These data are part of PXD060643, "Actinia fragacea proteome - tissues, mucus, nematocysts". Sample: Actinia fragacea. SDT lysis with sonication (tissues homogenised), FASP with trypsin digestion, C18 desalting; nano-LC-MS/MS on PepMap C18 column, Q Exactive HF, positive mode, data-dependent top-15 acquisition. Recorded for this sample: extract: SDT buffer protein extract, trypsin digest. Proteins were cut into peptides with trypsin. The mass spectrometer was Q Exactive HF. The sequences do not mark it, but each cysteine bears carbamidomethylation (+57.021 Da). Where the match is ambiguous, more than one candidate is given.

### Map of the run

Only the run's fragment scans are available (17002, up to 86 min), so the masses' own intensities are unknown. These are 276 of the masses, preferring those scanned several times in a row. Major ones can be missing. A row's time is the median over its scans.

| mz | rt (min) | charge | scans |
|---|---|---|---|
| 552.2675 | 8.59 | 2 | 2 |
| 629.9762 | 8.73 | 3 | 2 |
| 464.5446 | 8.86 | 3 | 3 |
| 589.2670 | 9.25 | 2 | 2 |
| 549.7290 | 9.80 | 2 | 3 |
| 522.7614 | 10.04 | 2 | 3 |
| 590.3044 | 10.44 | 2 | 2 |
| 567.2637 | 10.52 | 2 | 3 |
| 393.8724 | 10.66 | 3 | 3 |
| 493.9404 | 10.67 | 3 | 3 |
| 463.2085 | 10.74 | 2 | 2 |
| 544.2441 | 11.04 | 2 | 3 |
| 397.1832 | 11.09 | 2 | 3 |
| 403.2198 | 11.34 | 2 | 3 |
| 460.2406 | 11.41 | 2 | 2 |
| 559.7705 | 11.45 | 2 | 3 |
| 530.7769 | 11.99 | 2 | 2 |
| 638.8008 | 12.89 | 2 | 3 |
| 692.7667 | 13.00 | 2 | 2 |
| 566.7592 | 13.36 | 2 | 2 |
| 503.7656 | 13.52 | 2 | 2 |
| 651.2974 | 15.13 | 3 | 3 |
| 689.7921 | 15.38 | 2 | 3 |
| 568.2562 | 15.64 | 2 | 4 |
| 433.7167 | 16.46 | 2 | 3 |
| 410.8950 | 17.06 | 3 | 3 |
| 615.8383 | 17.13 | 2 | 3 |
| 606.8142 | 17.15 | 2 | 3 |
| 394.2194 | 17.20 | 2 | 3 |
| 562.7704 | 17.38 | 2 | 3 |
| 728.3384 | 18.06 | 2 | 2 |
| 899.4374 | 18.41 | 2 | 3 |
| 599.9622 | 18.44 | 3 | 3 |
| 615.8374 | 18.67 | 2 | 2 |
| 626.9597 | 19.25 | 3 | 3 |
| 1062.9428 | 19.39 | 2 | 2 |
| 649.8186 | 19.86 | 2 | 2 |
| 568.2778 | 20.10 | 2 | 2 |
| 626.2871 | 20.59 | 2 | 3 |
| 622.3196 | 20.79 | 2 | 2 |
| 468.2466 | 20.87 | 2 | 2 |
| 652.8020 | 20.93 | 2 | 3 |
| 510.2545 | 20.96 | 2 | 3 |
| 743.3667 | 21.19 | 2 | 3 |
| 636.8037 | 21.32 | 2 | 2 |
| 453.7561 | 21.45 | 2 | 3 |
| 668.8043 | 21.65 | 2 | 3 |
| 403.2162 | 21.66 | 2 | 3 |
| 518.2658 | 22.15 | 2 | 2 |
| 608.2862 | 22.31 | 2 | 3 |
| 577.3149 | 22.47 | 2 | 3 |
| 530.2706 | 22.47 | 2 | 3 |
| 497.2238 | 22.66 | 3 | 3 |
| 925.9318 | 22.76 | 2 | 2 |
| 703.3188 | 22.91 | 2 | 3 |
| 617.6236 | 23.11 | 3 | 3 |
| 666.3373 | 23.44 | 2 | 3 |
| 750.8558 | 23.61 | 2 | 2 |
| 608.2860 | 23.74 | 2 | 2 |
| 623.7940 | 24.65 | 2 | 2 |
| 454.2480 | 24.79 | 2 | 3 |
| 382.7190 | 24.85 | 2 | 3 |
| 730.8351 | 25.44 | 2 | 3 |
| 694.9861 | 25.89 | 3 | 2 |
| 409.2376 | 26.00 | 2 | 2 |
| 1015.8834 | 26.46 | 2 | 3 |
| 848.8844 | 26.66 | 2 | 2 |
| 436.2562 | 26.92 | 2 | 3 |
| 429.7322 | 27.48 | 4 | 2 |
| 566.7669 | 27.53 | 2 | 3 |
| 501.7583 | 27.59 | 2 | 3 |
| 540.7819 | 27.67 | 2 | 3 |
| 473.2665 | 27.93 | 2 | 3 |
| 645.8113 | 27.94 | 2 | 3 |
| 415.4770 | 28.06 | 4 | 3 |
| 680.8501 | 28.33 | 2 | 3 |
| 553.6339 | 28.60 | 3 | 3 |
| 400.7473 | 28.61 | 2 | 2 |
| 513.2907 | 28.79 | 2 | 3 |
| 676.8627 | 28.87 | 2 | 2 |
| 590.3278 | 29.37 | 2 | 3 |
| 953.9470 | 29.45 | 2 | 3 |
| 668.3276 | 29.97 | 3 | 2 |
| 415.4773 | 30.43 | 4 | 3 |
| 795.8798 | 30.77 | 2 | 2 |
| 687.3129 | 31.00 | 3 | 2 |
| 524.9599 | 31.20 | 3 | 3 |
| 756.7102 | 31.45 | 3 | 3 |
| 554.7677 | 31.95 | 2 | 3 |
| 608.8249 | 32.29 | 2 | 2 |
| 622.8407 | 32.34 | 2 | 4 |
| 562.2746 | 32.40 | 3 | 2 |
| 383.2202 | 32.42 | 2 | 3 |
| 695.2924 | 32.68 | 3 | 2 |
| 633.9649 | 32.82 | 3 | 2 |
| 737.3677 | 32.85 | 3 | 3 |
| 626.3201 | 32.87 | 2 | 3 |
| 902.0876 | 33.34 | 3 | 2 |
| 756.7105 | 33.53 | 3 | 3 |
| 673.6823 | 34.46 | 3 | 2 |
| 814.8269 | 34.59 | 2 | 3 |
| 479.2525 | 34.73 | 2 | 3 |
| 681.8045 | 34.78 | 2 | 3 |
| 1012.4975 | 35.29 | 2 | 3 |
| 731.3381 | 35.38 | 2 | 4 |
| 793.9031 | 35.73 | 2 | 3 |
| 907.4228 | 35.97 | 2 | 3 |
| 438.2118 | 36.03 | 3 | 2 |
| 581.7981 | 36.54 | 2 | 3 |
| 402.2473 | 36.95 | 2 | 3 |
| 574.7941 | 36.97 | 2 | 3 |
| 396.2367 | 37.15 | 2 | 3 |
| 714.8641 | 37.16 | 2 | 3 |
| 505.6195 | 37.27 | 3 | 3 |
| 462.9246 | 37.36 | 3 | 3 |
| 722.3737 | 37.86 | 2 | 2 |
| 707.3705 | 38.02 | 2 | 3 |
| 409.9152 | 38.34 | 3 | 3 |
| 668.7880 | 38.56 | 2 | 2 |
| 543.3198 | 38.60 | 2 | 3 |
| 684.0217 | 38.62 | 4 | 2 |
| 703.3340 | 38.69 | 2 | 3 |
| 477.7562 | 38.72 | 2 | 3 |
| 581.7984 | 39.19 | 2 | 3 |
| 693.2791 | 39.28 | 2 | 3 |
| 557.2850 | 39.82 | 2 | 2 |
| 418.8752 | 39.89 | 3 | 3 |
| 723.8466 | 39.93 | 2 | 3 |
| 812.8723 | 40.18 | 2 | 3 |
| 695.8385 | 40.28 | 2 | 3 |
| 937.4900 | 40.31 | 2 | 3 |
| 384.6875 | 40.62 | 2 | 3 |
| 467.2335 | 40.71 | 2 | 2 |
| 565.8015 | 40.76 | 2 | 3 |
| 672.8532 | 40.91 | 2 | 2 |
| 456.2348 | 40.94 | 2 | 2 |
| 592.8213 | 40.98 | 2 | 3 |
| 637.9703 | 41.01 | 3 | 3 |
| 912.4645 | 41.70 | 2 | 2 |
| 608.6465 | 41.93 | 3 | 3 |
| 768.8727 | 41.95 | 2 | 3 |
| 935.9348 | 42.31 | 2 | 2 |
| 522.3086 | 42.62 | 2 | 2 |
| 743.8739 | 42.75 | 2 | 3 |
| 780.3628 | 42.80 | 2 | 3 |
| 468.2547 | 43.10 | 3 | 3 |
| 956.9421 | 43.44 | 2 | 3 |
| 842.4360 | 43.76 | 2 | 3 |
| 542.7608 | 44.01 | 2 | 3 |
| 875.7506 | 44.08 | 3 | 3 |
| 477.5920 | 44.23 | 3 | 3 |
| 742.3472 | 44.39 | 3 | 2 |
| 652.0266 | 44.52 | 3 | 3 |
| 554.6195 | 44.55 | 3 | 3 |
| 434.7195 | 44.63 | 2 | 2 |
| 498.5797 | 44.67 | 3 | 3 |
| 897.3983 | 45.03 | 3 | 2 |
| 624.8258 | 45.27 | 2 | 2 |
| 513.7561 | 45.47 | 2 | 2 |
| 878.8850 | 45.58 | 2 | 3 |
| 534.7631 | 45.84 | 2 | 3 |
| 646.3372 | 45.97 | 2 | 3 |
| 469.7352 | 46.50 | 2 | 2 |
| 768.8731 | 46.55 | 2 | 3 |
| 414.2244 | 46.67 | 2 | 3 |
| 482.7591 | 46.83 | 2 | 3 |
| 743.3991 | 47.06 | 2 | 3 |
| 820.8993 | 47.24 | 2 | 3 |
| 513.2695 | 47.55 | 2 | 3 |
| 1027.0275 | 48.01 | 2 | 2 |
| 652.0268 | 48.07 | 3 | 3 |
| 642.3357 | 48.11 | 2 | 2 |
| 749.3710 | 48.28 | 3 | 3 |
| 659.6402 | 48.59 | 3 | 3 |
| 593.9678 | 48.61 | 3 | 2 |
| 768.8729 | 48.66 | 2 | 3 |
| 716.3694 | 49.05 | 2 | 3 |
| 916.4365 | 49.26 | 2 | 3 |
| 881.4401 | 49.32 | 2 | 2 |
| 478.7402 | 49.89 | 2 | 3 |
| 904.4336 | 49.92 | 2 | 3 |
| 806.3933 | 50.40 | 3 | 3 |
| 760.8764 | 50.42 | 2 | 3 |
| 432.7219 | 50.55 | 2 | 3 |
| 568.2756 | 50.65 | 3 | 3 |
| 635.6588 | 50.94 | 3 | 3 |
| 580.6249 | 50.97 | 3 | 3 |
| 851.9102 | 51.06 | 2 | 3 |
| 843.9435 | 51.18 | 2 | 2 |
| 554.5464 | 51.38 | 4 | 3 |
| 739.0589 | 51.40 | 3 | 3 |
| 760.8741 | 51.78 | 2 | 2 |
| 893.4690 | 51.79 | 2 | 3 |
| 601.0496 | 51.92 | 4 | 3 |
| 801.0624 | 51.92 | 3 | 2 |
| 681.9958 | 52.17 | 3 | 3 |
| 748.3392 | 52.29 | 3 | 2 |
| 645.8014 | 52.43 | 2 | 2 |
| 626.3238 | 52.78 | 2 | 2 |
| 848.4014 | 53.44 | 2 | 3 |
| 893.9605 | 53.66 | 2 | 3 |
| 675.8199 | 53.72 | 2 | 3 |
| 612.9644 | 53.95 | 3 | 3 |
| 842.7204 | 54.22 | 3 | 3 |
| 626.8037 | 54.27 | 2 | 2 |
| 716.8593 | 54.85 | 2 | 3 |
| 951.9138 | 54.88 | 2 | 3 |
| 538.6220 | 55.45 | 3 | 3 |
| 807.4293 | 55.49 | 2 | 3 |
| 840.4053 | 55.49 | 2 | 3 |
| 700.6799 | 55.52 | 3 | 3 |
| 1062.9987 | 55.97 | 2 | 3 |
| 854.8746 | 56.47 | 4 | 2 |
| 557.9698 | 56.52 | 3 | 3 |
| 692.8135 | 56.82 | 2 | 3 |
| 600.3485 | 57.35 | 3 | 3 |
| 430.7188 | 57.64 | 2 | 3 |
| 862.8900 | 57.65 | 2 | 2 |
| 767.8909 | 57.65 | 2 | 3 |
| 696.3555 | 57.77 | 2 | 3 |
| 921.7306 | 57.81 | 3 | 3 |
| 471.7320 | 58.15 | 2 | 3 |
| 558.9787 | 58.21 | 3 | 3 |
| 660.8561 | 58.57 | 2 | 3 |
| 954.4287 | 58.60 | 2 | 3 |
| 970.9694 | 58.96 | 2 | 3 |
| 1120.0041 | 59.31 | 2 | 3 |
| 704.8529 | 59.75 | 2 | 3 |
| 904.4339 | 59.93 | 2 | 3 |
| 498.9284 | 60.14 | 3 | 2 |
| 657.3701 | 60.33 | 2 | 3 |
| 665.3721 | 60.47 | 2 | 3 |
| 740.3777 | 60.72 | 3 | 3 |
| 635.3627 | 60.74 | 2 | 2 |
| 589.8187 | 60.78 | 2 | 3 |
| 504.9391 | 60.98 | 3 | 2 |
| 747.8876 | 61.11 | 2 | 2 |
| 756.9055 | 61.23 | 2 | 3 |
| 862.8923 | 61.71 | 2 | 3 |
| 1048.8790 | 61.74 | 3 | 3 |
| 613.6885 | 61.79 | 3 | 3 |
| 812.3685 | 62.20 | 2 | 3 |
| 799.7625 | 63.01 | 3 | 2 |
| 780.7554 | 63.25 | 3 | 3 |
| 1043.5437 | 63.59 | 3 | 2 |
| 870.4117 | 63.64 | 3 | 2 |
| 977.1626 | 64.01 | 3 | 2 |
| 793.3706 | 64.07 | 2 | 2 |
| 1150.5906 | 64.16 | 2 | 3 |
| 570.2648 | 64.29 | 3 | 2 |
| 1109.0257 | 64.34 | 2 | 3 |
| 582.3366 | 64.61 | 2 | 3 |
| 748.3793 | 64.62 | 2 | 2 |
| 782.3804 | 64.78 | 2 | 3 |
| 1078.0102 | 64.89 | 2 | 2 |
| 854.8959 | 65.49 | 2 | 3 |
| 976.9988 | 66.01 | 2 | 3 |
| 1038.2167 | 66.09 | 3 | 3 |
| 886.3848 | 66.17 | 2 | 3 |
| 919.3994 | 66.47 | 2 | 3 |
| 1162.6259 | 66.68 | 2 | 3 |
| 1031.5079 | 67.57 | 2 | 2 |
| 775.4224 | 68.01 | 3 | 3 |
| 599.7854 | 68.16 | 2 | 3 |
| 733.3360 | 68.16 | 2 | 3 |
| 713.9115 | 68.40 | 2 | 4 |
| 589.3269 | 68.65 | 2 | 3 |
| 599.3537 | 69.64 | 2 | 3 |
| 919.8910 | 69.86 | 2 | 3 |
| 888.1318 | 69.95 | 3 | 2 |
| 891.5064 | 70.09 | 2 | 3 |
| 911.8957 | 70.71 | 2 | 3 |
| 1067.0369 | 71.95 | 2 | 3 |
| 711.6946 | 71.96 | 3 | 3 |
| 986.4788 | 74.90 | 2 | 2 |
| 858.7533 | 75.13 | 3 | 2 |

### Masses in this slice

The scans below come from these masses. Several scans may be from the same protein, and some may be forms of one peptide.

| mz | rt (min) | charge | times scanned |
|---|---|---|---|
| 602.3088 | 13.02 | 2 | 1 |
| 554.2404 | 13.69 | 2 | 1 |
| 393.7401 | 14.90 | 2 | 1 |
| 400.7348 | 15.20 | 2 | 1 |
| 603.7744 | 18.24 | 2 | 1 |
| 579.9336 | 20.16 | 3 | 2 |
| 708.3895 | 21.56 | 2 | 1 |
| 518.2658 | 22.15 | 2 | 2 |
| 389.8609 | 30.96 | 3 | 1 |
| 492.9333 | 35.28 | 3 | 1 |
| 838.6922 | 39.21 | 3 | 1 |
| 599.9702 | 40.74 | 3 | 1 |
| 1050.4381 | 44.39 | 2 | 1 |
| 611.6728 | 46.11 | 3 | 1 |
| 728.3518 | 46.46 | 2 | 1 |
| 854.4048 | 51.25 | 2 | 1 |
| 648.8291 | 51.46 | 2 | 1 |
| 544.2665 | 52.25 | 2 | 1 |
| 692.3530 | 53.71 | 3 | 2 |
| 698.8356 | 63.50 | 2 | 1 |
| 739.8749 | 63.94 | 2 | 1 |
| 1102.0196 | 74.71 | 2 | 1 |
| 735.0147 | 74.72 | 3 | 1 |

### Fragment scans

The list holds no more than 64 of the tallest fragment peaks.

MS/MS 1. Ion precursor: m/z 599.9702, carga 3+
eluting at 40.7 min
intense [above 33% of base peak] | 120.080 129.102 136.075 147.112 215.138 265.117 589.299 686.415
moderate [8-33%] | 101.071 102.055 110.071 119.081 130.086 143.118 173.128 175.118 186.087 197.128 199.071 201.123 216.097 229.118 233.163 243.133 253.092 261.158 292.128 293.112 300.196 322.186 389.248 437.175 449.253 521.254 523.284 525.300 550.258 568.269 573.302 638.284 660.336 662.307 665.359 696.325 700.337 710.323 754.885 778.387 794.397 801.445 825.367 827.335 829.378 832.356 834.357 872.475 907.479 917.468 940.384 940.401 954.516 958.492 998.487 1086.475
Peak assignments: y1 at 175.12; y3 at 389.25; y5++ at 300.20; y6 at 686.42; y7 at 801.45; y8 at 872.48; b2 at 253.09; b5 at 568.27; b6 at 696.33; b7 at 825.37; b4-H2O at 437.18; b5-H2O at 550.26; immonium Q at 101.07; immonium E at 102.06; immonium H at 110.07
Sequences that fit:
1. DHTTLQETADSPLTIR (0.99)

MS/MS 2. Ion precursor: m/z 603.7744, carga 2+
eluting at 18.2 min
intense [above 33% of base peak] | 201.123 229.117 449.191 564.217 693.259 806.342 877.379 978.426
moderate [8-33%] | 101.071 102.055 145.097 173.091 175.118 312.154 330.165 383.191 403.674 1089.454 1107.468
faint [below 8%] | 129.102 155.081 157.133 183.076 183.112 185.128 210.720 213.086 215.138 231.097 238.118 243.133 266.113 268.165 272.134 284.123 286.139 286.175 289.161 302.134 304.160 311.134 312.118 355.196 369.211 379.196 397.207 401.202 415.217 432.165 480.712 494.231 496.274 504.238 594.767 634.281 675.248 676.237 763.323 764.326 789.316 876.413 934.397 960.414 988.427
Peak assignments: y1 at 175.12; y2 at 289.16; y3 at 449.19; y4 at 564.22; y5 at 693.26; y6 at 806.34; y6++ at 403.67; y7 at 877.38; y8 at 978.43; y9 at 1107.47; b2 at 229.12; b3 at 330.17; b4 at 401.20; y2-NH3 at 272.13; y3-NH3 at 432.17; y5-H2O at 675.25; y5-NH3 at 676.24; y6-NH3 at 789.32; y8-H2O at 960.41; y8-H2O++ at 480.71; y9-H2O at 1089.45; b3-H2O at 312.15; b4-H2O at 383.19; b5-H2O at 496.27; a2 at 201.12; precursor-H2O++ at 594.77; int TA-CO at 145.10; int TA-H2O at 155.08; int AL-CO at 157.13; int TA at 173.09; int AL at 185.13; int ET-H2O at 213.09; int LE-CO at 215.14; int ET at 231.10; int LE at 243.13; int TAL-H2O at 268.17; int ETA-H2O at 284.12; int TAL at 286.18; int ETA at 302.13; int ETAL at 415.22; immonium E at 102.06
Sequences that fit:
1. VETALEDCNR (0.99)

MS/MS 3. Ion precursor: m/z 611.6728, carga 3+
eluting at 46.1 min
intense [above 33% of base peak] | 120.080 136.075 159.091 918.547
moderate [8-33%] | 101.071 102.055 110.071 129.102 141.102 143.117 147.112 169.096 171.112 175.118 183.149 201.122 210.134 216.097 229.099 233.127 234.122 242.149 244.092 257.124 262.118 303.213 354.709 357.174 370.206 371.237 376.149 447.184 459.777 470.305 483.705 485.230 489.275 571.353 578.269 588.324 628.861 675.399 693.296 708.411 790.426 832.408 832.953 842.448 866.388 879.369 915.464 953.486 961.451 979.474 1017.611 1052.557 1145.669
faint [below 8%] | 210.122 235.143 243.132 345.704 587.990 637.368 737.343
Peak assignments: y1 at 175.12; y3 at 371.24; y4 at 470.31; y5 at 571.35; y6 at 708.41; y6++ at 354.71; y8 at 918.55; y8++ at 459.78; y9 at 1017.61; y10 at 1145.67; y11++ at 637.37; y14++ at 832.95; y15+++ at 587.99; b2 at 169.10; b4 at 447.18; y6-H2O++ at 345.70; y11-NH3++ at 628.86; a2 at 141.10; int DIQ at 357.17; int IQQ at 370.21; int PYD at 376.15; int DIQQ at 485.23; immonium Q at 101.07; immonium H at 110.07; immonium Y at 136.08; y15+++ isotope at 588.32
Sequences that fit:
1. APYDIQQVPIHTVPVR (0.99)
Probable co-eluting peptide: GIVYDTGGLSIK, charge 2, m/z 611.84; its peaks: y1 at 147.11; b2 at 171.11; y7 at 675.40; y8 at 790.43; y9 at 953.49; y10 at 1052.56

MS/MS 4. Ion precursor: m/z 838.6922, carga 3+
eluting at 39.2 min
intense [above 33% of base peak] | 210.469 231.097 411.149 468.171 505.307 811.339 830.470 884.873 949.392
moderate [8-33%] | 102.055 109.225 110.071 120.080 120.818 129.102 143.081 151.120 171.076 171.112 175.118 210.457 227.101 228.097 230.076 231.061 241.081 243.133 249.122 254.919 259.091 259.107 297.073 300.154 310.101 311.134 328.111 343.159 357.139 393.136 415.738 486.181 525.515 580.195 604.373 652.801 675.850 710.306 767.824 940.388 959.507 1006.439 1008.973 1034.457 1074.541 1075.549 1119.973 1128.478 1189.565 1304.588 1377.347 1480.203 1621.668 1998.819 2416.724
Peak assignments: y1 at 175.12; y4 at 505.31; y5 at 604.37; y7 at 830.47; y7++ at 415.74; y8 at 959.51; y9 at 1074.54; y10 at 1189.57; y11 at 1304.59; y11++ at 652.80; y12++ at 710.31; y13++ at 767.82; y14 at 1621.67; y14++ at 811.34; y15++ at 884.87; y16++ at 949.39; y18++ at 1034.46; y20++ at 1128.48; b2 at 259.09; y16-H2O++ at 940.39; y20-NH3++ at 1119.97; b2-H2O at 241.08; b3-H2O at 328.11; b5-H2O at 486.18; a1 at 102.06; a2 at 231.10; int GL at 171.11; int EP at 227.10; int DD at 231.06; int LE at 243.13; int GLE at 300.15; immonium F at 120.08; y9 isotope at 1075.55
Sequences that fit:
1. EESTGLEFSDDDDDEPEVTTKR (0.99)

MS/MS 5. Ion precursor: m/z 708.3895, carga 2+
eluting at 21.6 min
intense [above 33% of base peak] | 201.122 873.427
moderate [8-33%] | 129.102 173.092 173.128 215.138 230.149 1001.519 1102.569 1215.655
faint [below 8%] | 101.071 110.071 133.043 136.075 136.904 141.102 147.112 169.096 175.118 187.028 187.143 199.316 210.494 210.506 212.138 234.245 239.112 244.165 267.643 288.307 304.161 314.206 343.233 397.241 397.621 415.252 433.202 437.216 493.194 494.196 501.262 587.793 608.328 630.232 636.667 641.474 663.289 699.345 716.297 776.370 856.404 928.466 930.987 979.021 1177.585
Peak assignments: y1 at 175.12; y2 at 304.16; y3 at 433.20; y5 at 663.29; y6 at 776.37; y7 at 873.43; y7++ at 437.22; y8 at 1001.52; y8++ at 501.26; y9 at 1102.57; y10 at 1215.66; y10++ at 608.33; b2 at 201.12; b3 at 314.21; b4 at 415.25; y7-NH3 at 856.40; b4-H2O at 397.24; a2 at 173.13; int IT-CO at 187.14; int TK-H2O at 212.14; int IT at 215.14; int TK at 230.15; int ITK at 343.23
Sequences that fit:
1. TVITKPLTEEER (0.99)

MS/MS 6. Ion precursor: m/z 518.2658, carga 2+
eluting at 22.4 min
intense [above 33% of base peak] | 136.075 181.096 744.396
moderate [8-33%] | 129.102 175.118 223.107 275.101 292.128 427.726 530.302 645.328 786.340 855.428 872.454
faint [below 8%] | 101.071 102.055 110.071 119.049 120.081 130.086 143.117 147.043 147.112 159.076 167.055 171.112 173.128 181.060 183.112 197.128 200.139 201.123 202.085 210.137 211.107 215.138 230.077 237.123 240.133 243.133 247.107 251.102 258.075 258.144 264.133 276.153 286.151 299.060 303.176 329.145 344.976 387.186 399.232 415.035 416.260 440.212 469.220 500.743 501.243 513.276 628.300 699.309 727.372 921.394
Peak assignments: y1 at 175.12; y2 at 303.18; y3 at 416.26; y4 at 530.30; y5 at 645.33; y6 at 744.40; y7 at 872.45; b2 at 292.13; y2-NH3 at 286.15; y3-NH3 at 399.23; y4-NH3 at 513.28; y5-NH3 at 628.30; y6-NH3 at 727.37; y7-NH3 at 855.43; y7-H2O++ at 427.73; b2-NH3 at 275.10; a2 at 264.13; int DN at 230.08; int VDN at 329.15; immonium Q at 101.07; immonium Y at 136.08
Sequences that fit:
1. YQVDNLQR (0.99)

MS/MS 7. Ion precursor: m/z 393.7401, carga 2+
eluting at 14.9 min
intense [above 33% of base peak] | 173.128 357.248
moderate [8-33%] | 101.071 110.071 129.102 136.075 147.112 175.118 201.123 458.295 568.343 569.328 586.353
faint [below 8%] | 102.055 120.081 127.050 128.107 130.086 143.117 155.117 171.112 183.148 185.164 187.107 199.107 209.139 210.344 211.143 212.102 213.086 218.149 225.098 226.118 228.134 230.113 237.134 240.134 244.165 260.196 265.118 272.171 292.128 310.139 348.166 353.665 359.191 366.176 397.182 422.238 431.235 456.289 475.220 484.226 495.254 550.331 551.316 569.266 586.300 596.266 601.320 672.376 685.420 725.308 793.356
Peak assignments: y1 at 147.11; y2 at 260.20; y3 at 357.25; y4 at 458.30; y5 at 586.35; y6 at 685.42; b2 at 201.12; y1-H2O at 129.10; y1-NH3 at 130.09; y5-H2O at 568.34; y5-NH3 at 569.33; a2 at 173.13; int TP-CO at 171.11; int PI-CO at 183.15; int TP at 199.11; int PI at 211.14; int QT-H2O at 212.10; int VQ at 228.13; int QT at 230.11; immonium Q at 101.07
Sequences that fit:
1. TVQTPIK (0.99)

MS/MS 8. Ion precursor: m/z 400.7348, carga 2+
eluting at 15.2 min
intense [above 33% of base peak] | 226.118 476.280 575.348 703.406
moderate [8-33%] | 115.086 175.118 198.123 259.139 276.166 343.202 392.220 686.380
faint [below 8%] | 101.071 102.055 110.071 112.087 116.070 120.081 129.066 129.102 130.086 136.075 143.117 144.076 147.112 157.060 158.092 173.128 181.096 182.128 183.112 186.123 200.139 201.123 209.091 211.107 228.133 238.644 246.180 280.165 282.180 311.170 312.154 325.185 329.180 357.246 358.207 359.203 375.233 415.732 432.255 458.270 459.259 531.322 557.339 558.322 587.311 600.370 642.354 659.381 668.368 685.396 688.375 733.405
Peak assignments: y1 at 175.12; y2 at 276.17; y3 at 375.23; y4 at 476.28; y4++ at 238.64; y5 at 575.35; y6 at 703.41; b2 at 226.12; b3 at 325.19; y1-NH3 at 158.09; y2-NH3 at 259.14; y3-NH3 at 358.21; y4-H2O at 458.27; y4-NH3 at 459.26; y5-H2O at 557.34; y5-NH3 at 558.32; y6-H2O at 685.40; y6-NH3 at 686.38; y6-H2O++ at 343.20; b2-NH3 at 209.09; a2 at 198.12; precursor-NH3++ at 392.22; int VT-CO at 173.13; int VT-H2O at 183.11; int QV-CO at 200.14; int VT at 201.12; int QV at 228.13; int QVT-H2O at 311.17; int QVT at 329.18; immonium Q at 101.07; immonium R-NH3 at 112.09
Sequences that fit:
1. PQVTVTR (0.99)

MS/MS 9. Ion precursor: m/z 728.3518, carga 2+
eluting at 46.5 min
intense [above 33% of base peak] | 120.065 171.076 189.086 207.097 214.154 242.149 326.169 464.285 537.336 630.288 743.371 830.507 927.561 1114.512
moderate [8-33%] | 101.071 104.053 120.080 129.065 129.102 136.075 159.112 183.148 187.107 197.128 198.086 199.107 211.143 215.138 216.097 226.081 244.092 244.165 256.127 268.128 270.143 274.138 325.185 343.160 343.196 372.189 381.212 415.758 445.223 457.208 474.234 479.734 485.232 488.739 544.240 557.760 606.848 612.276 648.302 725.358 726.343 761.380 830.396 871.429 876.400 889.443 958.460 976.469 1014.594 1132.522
Peak assignments: y1 at 120.07; y2 at 207.10; b2 at 242.15; b3 at 343.20; b4 at 474.23; b6 at 648.30; b7 at 761.38; b8 at 889.44; b9 at 976.47; y2-H2O at 189.09; b3-H2O at 325.19; b3-NH3 at 326.17; b4-NH3 at 457.21; b5-NH3 at 544.24; b6-H2O at 630.29; b7-H2O at 743.37; b8-H2O at 871.43; b9-H2O at 958.46; b11-H2O at 1132.52; a1 at 101.07; a2 at 214.15; int SV-CO at 159.11; int SV at 187.11; int LT-H2O at 197.13; int QS-H2O at 198.09; int LT at 215.14; int QS at 216.10; int SSV-H2O at 256.13; int SSV at 274.14; immonium M at 104.05
Sequences that fit:
1. QLTMSSIQSSSVST (0.99)

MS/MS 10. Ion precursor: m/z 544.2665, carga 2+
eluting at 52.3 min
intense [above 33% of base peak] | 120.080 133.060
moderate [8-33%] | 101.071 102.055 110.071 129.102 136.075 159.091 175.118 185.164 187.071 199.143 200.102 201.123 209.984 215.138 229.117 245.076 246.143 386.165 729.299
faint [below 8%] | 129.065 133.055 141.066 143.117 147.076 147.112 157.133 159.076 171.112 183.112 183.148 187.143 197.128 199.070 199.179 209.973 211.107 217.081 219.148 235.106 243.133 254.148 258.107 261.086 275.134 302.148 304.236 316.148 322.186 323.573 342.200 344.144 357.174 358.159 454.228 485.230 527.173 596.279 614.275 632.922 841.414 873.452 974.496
Peak assignments: y1 at 133.06; y2 at 246.14; b2 at 187.07; b3 at 258.11; b4 at 386.17; b5 at 485.23; b6 at 614.28; b7 at 729.30; y2-NH3 at 229.12; y3-NH3 at 342.20; a2 at 159.08; int VED at 344.14; int QVE at 357.17; int EDL at 358.16; immonium Q at 101.07; immonium E at 102.06
Sequences that fit:
1. ADAQVEDLLN (0.99)

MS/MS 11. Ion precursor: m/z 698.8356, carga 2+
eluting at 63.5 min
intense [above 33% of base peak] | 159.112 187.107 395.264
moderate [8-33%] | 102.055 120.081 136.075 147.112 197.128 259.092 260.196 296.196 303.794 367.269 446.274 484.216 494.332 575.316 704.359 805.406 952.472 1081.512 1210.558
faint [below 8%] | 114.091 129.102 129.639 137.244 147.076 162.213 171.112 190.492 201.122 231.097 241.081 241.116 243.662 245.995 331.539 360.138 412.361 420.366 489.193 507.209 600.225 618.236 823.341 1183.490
Peak assignments: y1 at 147.11; y2 at 260.20; y3 at 446.27; y4 at 575.32; y5 at 704.36; y6 at 805.41; y7 at 952.47; y8 at 1081.51; y9 at 1210.56; b2 at 187.11; y1-H2O at 129.10; a2 at 159.11; int TE at 231.10; int EE-H2O at 241.08; int EE at 259.09; int TEE at 360.14; int EEFT at 507.21; immonium E at 102.06; immonium F at 120.08
Sequences that fit:
1. SVEEFTEEWLK (0.99)

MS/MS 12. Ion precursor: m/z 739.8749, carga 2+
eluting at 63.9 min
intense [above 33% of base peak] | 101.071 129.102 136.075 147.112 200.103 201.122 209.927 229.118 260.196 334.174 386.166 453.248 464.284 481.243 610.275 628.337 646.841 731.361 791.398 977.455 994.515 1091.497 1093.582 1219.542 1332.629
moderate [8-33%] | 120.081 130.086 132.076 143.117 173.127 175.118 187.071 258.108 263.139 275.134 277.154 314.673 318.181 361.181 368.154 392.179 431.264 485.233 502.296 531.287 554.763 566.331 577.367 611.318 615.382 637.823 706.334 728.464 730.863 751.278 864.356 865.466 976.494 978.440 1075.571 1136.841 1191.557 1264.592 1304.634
Compared with scan 10, this peptide measures about 391.22 Da heavier. Shared peaks include scan 10's b2, b3, b4 and b5.
Peak assignments: y1 at 147.11; y2 at 260.20; y4 at 502.30; y5 at 615.38; y6 at 728.46; y7 at 865.47; y8 at 994.52; y9 at 1093.58; y10++ at 611.32; y11++ at 646.84; b2 at 187.07; b3 at 258.11; b4 at 386.17; b5 at 485.23; b7 at 751.28; b8 at 864.36; b9 at 977.46; b10 at 1091.50; b11 at 1219.54; b12 at 1332.63; y1-H2O at 129.10; y1-NH3 at 130.09; y8-H2O at 976.49; y9-H2O at 1075.57; b4-H2O at 368.15; a11 at 1191.56; a12 at 1304.63; precursor-H2O++ at 730.86; precursor-NH3++ at 731.36; int AQ at 200.10; int VE-CO at 201.12; int VE at 229.12; immonium Q at 101.07
Sequences that fit:
1. ADAQVEDLLNQLK + a sodium ion in place of a proton (+21.982 Da) (site open) (0.90)

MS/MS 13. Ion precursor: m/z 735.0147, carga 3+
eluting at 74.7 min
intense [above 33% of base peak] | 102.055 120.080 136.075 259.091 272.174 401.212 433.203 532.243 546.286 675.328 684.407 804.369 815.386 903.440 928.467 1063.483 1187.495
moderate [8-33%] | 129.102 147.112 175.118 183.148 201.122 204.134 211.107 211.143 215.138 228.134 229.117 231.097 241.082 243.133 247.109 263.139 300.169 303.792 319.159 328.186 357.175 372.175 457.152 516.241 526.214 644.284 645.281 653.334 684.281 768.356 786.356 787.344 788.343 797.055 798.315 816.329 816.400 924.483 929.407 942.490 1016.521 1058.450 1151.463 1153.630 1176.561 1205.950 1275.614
Peak assignments: y1 at 147.11; y2 at 204.13; y3 at 319.16; y4 at 433.20; y5 at 546.29; y6 at 675.33; y7 at 804.37; y8 at 903.44; y9 at 1016.52; b2 at 228.13; b3 at 357.18; b6 at 644.28; b8 at 816.33; b10 at 1058.45; b11 at 1187.50; y1-H2O at 129.10; y7-H2O at 786.36; y7-NH3 at 787.34; b2-NH3 at 211.11; b8-H2O at 798.32; a8 at 788.34; int LEE at 372.18; immonium E at 102.06
Sequences that fit:
1. VQETGEDGLEELVEELNDGK (0.99)

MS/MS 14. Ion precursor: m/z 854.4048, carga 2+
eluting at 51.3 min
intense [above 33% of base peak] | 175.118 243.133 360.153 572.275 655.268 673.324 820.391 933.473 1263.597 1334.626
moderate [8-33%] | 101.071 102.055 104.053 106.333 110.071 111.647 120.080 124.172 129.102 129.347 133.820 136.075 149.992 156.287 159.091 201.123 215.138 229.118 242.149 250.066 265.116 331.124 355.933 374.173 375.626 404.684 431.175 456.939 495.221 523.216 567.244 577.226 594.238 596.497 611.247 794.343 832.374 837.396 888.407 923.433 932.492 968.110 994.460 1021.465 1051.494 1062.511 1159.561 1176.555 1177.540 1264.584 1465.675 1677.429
Peak assignments: y1 at 175.12; y6 at 572.28; y7 at 673.32; y8 at 820.39; y9 at 933.47; y10 at 1062.51; y11 at 1176.56; y12 at 1263.60; y13 at 1334.63; y14 at 1465.68; b2 at 243.13; b3 at 374.17; b8 at 888.41; a2 at 215.14; int SNE at 331.12; immonium E at 102.06; immonium M at 104.05; immonium F at 120.08
Sequences that fit:
1. LEMASNELFTPAGGDR (0.99)

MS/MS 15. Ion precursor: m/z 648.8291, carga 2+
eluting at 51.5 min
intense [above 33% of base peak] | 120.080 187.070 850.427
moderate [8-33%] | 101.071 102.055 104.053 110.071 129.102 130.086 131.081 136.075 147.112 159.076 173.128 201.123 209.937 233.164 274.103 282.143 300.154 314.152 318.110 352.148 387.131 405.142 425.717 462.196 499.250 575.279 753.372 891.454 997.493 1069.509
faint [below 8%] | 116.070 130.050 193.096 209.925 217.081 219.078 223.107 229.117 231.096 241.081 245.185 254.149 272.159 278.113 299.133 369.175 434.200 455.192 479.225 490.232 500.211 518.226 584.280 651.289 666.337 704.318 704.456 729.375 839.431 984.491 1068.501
Peak assignments: y1 at 147.11; y5 at 666.34; y6 at 753.37; y7 at 850.43; y7++ at 425.72; y8 at 997.49; y8++ at 499.25; b2 at 187.07; b3 at 300.15; y1-H2O at 129.10; y1-NH3 at 130.09; b3-H2O at 282.14; a1 at 102.06; a2 at 159.08; a3 at 272.16; int NY at 278.11; int PSN at 299.13; int PSNY at 462.20; int PSNYI at 575.28; int PSNYIE at 704.32; immonium F at 120.08; immonium Y at 136.08
Sequences that fit:
1. EGLFPSNYIEK (0.90)

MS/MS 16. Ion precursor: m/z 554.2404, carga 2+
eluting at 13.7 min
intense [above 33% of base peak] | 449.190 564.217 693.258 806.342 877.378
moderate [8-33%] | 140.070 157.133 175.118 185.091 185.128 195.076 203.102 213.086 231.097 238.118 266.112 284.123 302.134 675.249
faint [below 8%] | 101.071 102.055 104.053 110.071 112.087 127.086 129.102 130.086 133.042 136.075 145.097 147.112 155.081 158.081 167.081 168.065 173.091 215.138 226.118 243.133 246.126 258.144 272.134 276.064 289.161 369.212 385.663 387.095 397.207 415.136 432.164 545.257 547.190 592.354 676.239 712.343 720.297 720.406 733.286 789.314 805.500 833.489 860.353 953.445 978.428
Compared with scan 2, this peptide measures about 99.07 Da lighter. Recurring here: scan 2's y1, y2, y3, y4, y5, y6, y7 and y8. Moved by the same mass: that scan's b3 to 231.10 (b2 here), b4 to 302.13 (b3 here).
Peak assignments: y1 at 175.12; y2 at 289.16; y3 at 449.19; y4 at 564.22; y5 at 693.26; y6 at 806.34; y7 at 877.38; y8 at 978.43; b2 at 231.10; b3 at 302.13; y2-NH3 at 272.13; y3-NH3 at 432.16; y4-NH3 at 547.19; y5-H2O at 675.25; y5-NH3 at 676.24; y6-NH3 at 789.31; y7-NH3 at 860.35; b2-H2O at 213.09; b3-H2O at 284.12; b4-H2O at 397.21; a1 at 102.06; a2 at 203.10; int TA-CO at 145.10; int TA-H2O at 155.08; int AL-CO at 157.13; int TA at 173.09; int AL at 185.13; int LE-CO at 215.14; int LE at 243.13; int DC at 276.06; immonium R-NH3 at 112.09; immonium C(cam) at 133.04
Sequences that fit:
1. ETALEDCNR (0.99)

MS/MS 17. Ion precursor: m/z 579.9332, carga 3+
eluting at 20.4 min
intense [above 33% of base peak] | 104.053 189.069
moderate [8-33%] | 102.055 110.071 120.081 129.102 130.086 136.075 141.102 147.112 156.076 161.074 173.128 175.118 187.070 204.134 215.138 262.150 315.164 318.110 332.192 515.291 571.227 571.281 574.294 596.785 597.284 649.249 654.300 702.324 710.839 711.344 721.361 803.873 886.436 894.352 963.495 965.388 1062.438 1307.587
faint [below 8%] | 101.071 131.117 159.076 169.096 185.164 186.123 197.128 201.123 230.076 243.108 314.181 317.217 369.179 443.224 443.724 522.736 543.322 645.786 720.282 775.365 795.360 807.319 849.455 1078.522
Peak assignments: y1 at 147.11; y2 at 204.13; y3 at 332.19; y5 at 574.29; y6 at 721.36; y7 at 849.46; y8 at 963.50; y9 at 1078.52; y10++ at 596.79; y11 at 1307.59; y11++ at 654.30; y12++ at 710.84; y13++ at 775.37; y14++ at 803.87; b2 at 189.07; b3 at 318.11; y1-H2O at 129.10; y1-NH3 at 130.09; y2-H2O at 186.12; y3-H2O at 314.18; y3-NH3 at 315.16; y4-NH3 at 443.22; y11-NH3++ at 645.79; y12-NH3++ at 702.32; y14-NH3++ at 795.36; a2 at 161.07; int GE-CO at 159.08; int GE at 187.07; int DN at 230.08; int NQ at 243.11; immonium Q at 101.07; immonium E at 102.06; immonium M at 104.05; immonium F at 120.08; y10++ isotope at 597.28; y12++ isotope at 711.34
Sequences that fit:
1. MGEIDNDNKFNQQGK (0.99)

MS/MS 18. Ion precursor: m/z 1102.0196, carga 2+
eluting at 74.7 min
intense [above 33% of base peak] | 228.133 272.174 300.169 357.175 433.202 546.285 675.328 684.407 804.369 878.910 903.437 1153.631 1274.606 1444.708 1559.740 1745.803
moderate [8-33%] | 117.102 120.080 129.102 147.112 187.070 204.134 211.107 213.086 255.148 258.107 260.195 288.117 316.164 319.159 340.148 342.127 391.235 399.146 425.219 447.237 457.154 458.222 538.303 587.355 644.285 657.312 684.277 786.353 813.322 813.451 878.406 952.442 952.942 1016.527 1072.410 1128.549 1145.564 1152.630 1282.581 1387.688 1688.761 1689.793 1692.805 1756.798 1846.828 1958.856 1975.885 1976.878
Same neutral mass as scan 13, at another charge and at about the same time. Shared peaks include that scan's y2, y3, y4, y5, y6, y7, y8 and y9.
Peak assignments: y1 at 147.11; y2 at 204.13; y3 at 319.16; y4 at 433.20; y5 at 546.29; y6 at 675.33; y7 at 804.37; y8 at 903.44; y9 at 1016.53; y10 at 1145.56; y11 at 1274.61; y12 at 1387.69; y13 at 1444.71; y14 at 1559.74; y16 at 1745.80; y18 at 1975.89; b2 at 228.13; b3 at 357.18; b4 at 458.22; b6 at 644.29; y1-H2O at 129.10; y6-H2O at 657.31; y7-H2O at 786.35; y18-NH3 at 1958.86; b2-NH3 at 211.11; b3-NH3 at 340.15; b12-H2O at 1282.58; int GE at 187.07; int QE at 258.11; int ETG at 288.12; y18 isotope at 1976.88
Sequences that fit:
1. VQETGEDGLEELVEELNDGK (0.99)

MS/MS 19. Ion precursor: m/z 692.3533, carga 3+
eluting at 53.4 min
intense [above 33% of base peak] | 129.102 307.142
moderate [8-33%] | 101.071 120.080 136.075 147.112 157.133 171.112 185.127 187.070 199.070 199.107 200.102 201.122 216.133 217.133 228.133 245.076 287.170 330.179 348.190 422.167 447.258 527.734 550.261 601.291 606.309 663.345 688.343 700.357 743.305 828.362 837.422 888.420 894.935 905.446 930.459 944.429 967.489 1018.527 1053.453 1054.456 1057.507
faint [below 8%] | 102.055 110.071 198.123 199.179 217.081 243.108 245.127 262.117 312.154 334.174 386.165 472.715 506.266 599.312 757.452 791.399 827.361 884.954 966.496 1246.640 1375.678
Peak assignments: y1 at 147.11; y2 at 307.14; y3 at 422.17; y4 at 550.26; y5 at 663.35; y6 at 791.40; y7 at 905.45; y8 at 1018.53; y10 at 1246.64; y11 at 1375.68; y11++ at 688.34; y14++ at 837.42; y15++ at 894.94; y16++ at 930.46; b2 at 216.13; b3 at 287.17; b6 at 601.29; b7 at 700.36; b9 at 944.43; b9++ at 472.72; b10 at 1057.51; b16++ at 884.95; y1-H2O at 129.10; y7-NH3 at 888.42; b2-H2O at 198.12; b2-NH3 at 199.11; int AD at 187.07; int AQ at 200.10; int ED-CO at 217.08; int QV at 228.13; int NQ at 243.11; int ED at 245.08; int ADAQ at 386.17; immonium Q at 101.07; immonium E at 102.06
Sequences that fit:
1. SKADAQVEDLLNQLKDCK (0.99)

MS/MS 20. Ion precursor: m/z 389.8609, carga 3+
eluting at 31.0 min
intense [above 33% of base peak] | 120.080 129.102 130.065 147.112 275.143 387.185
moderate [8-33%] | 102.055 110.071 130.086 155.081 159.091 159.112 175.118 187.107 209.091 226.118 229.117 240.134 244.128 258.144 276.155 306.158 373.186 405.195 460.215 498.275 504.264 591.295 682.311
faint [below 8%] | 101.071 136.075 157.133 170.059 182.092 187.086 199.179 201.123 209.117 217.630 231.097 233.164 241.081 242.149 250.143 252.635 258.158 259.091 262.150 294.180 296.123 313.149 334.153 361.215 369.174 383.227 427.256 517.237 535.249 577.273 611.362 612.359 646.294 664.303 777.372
Peak assignments: y1 at 147.11; y2 at 276.16; y3 at 405.20; y4 at 504.26; y4++ at 252.64; y5 at 591.30; y6 at 777.37; b2 at 244.13; b4 at 577.27; b5 at 664.30; y1-H2O at 129.10; y1-NH3 at 130.09; y2-H2O at 258.14; y2-NH3++ at 130.07; y3-H2O at 387.19; b2-H2O at 226.12; b3-H2O at 373.19; b5-H2O at 646.29; int SV-CO at 159.11; int SV at 187.11; int VE-CO at 201.12; int VE at 229.12; int EE-CO at 231.10; int EE-H2O at 241.08; int EE at 259.09; int FW-CO at 306.16; int FW at 334.15; immonium E at 102.06; immonium F at 120.08; immonium W at 159.09
Sequences that fit:
1. DKFWSVEEK (0.99)

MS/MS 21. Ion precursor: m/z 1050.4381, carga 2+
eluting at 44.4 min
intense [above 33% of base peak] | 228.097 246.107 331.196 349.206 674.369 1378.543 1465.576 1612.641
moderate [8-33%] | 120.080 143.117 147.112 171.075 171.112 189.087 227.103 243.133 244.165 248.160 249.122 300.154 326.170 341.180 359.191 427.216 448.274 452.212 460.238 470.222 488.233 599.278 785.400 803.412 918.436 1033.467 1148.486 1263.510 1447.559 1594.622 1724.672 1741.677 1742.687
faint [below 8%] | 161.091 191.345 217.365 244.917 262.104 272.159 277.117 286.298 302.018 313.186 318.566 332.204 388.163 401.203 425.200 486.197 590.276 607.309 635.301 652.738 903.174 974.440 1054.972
Peak assignments: y1 at 147.11; y2 at 248.16; y3 at 349.21; y4 at 448.27; y6 at 674.37; y7 at 803.41; y8 at 918.44; y9 at 1033.47; y10 at 1148.49; y11 at 1263.51; y12 at 1378.54; y13 at 1465.58; y14 at 1612.64; y15 at 1741.68; b2 at 189.09; b3 at 246.11; b4 at 359.19; b5 at 488.23; b6 at 635.30; y3-H2O at 331.20; y7-H2O at 785.40; y13-H2O at 1447.56; y14-H2O at 1594.62; y15-NH3 at 1724.67; b2-H2O at 171.08; b3-H2O at 228.10; b4-H2O at 341.18; b5-H2O at 470.22; a2 at 161.09; a5 at 460.24; a6 at 607.31; int GL-CO at 143.12; int GL at 171.11; int EP at 227.10; int LE at 243.13; int EF-CO at 249.12; int TGL at 272.16; int EF at 277.12; int GLE at 300.15; int PEV at 326.17; int TGLE at 401.20; int PEVT at 427.22; immonium F at 120.08; y15 isotope at 1742.69
Sequences that fit:
1. STGLEFSDDDDDEPEVTTK (0.99)

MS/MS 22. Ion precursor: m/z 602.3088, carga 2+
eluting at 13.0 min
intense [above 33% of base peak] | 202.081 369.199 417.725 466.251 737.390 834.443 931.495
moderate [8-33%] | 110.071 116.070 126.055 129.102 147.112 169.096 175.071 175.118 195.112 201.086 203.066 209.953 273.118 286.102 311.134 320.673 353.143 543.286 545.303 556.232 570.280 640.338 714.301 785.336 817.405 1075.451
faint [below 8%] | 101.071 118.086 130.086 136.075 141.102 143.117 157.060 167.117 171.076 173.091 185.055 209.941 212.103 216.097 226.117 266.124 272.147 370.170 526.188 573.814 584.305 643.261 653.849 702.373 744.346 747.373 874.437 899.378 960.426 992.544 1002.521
Peak assignments: y1 at 175.12; y5 at 543.29; y6 at 640.34; y6++ at 320.67; y7 at 737.39; y7++ at 369.20; y8 at 834.44; y8++ at 417.73; y9 at 931.50; y9++ at 466.25; b2 at 202.08; b3 at 273.12; b4 at 370.17; b2-NH3 at 185.06; b4-NH3 at 353.14; int AP-CO at 141.10; int SS-H2O at 157.06; int PP-CO at 167.12; int AP at 169.10; int SS at 175.07; int PP at 195.11
Sequences that fit:
1. SNAPPPPPPSSR (0.99)

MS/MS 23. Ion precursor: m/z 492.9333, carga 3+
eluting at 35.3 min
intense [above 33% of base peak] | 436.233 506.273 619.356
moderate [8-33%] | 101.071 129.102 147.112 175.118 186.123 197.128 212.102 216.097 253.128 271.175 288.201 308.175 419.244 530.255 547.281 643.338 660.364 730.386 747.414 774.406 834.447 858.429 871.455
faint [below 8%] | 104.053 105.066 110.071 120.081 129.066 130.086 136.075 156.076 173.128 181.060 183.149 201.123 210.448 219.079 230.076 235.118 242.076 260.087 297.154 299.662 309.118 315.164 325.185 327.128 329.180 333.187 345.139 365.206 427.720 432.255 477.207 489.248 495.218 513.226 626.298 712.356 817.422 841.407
Peak assignments: y1 at 175.12; y2 at 288.20; y3 at 419.24; y4 at 506.27; y5 at 619.36; y6 at 747.41; y7 at 834.45; b2 at 186.12; b3 at 315.16; b5 at 530.26; b6 at 643.34; b8 at 858.43; y2-NH3 at 271.18; y4-NH3 at 489.25; y6-H2O++ at 365.21; y7-NH3 at 817.42; b3-H2O at 297.15; b5-NH3 at 513.23; b7-H2O at 712.36; b8-NH3 at 841.41; int LS-CO at 173.13; int LS at 201.12; int SQ at 216.10; int SM at 219.08; int ESQ-H2O at 327.13; int SQL at 329.18; int ESQ at 345.14; immonium Q at 101.07; immonium M at 104.05
Sequences that fit:
1. GKESQLSQISMLR (0.99)

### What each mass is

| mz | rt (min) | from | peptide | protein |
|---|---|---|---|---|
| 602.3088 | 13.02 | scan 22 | SNAPPPPPPSSR | Basic proline-rich protein-like (A0A6P8I7J9) |
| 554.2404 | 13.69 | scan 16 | ETALEDCNR | Major antigen-like (A0A6P8ILG1) |
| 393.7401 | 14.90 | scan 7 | TVQTPIK | SAP domain-containing ribonucleoprotein-like (A0A6P8IY28) |
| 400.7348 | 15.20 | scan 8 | PQVTVTR | Major antigen-like (A0A6P8ILG1) |
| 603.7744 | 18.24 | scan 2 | VETALEDCNR | Major antigen-like (A0A6P8ILG1) |
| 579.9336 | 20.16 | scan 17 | MGEIDNDNKFNQQGK | Major antigen-like (A0A6P8ILG1) |
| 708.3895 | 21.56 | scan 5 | TVITKPLTEEER | SAP domain-containing ribonucleoprotein-like (A0A6P8IY28) |
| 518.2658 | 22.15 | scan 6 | YQVDNLQR | Major antigen-like (A0A6P8ILG1) |
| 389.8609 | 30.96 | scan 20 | DKFWSVEEK | Drebrin-like protein B (A0A6P8I2N6) |
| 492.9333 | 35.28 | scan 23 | GKESQLSQISMLR | Major antigen-like (A0A6P8ILG1) |
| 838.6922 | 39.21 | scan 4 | EESTGLEFSDDDDDEPEVTTKR | Major antigen-like (A0A6P8ILG1) |
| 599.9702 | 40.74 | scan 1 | DHTTLQETADSPLTIR | acid phosphatase (A0A6P8I9V8) |
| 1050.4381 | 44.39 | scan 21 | STGLEFSDDDDDEPEVTTK | Major antigen-like (A0A6P8ILG1) |
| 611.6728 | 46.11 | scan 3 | APYDIQQVPIHTVPVR | acid phosphatase (A0A6P8I9V8) |
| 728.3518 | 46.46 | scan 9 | QLTMSSIQSSSVST | Major antigen-like (A0A6P8ILG1) |
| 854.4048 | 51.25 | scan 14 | LEMASNELFTPAGGDR | Coadhesin-like (A0A6P8I726) |
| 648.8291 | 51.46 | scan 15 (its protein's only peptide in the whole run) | EGLFPSNYIEK | Unconventional myosin-Ie-like isoform X1 (A0A6P8HFW3) (rests on one peptide) |
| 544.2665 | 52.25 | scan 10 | ADAQVEDLLN | Major antigen-like (A0A6P8ILG1) |
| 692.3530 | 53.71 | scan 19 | SKADAQVEDLLNQLKDCK | Major antigen-like (A0A6P8ILG1) |
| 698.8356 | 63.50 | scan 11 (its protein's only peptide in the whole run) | SVEEFTEEWLK | Glia maturation factor gamma-like (A0A6P8IEQ3) (rests on one peptide) |
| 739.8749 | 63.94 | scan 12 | ADAQVEDLLNQLK + a sodium ion in place of a proton (+21.982 Da) (site open) | Major antigen-like (A0A6P8ILG1) |
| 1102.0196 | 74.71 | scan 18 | VQETGEDGLEELVEELNDGK | Drebrin-like protein B (A0A6P8I2N6) |
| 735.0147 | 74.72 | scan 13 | VQETGEDGLEELVEELNDGK | Drebrin-like protein B (A0A6P8I2N6) |

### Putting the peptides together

- Scans 1 and 3: 2 peptides of acid phosphatase (LOC116300162, A0A6P8I9V8, Actinia tenebrosa). These scans cover residues 64-79 and 150-165 of its 473 residues.
- Scans 2, 4, 6, 8, 9, 10, 12, 16, 17, 19, 21 and 23: 12 peptides of Major antigen-like (LOC116302485, A0A6P8ILG1, Actinia tenebrosa). These scans cover residues 2639-2653, 2670-2710, 2718-2739, 2744-2750 and 2803-2824 of its 2835 residues.
- Scans 5 and 7: 2 peptides of SAP domain-containing ribonucleoprotein-like (LOC116306151, A0A6P8IY28, Actinia tenebrosa). These scans cover residues 115-121 and 128-139 of its 236 residues.
- Scans 13, 18 and 20: 2 peptides of Drebrin-like protein B (LOC116297894, A0A6P8I2N6, Actinia tenebrosa). These scans cover residues 42-61 and 175-183 of its 594 residues.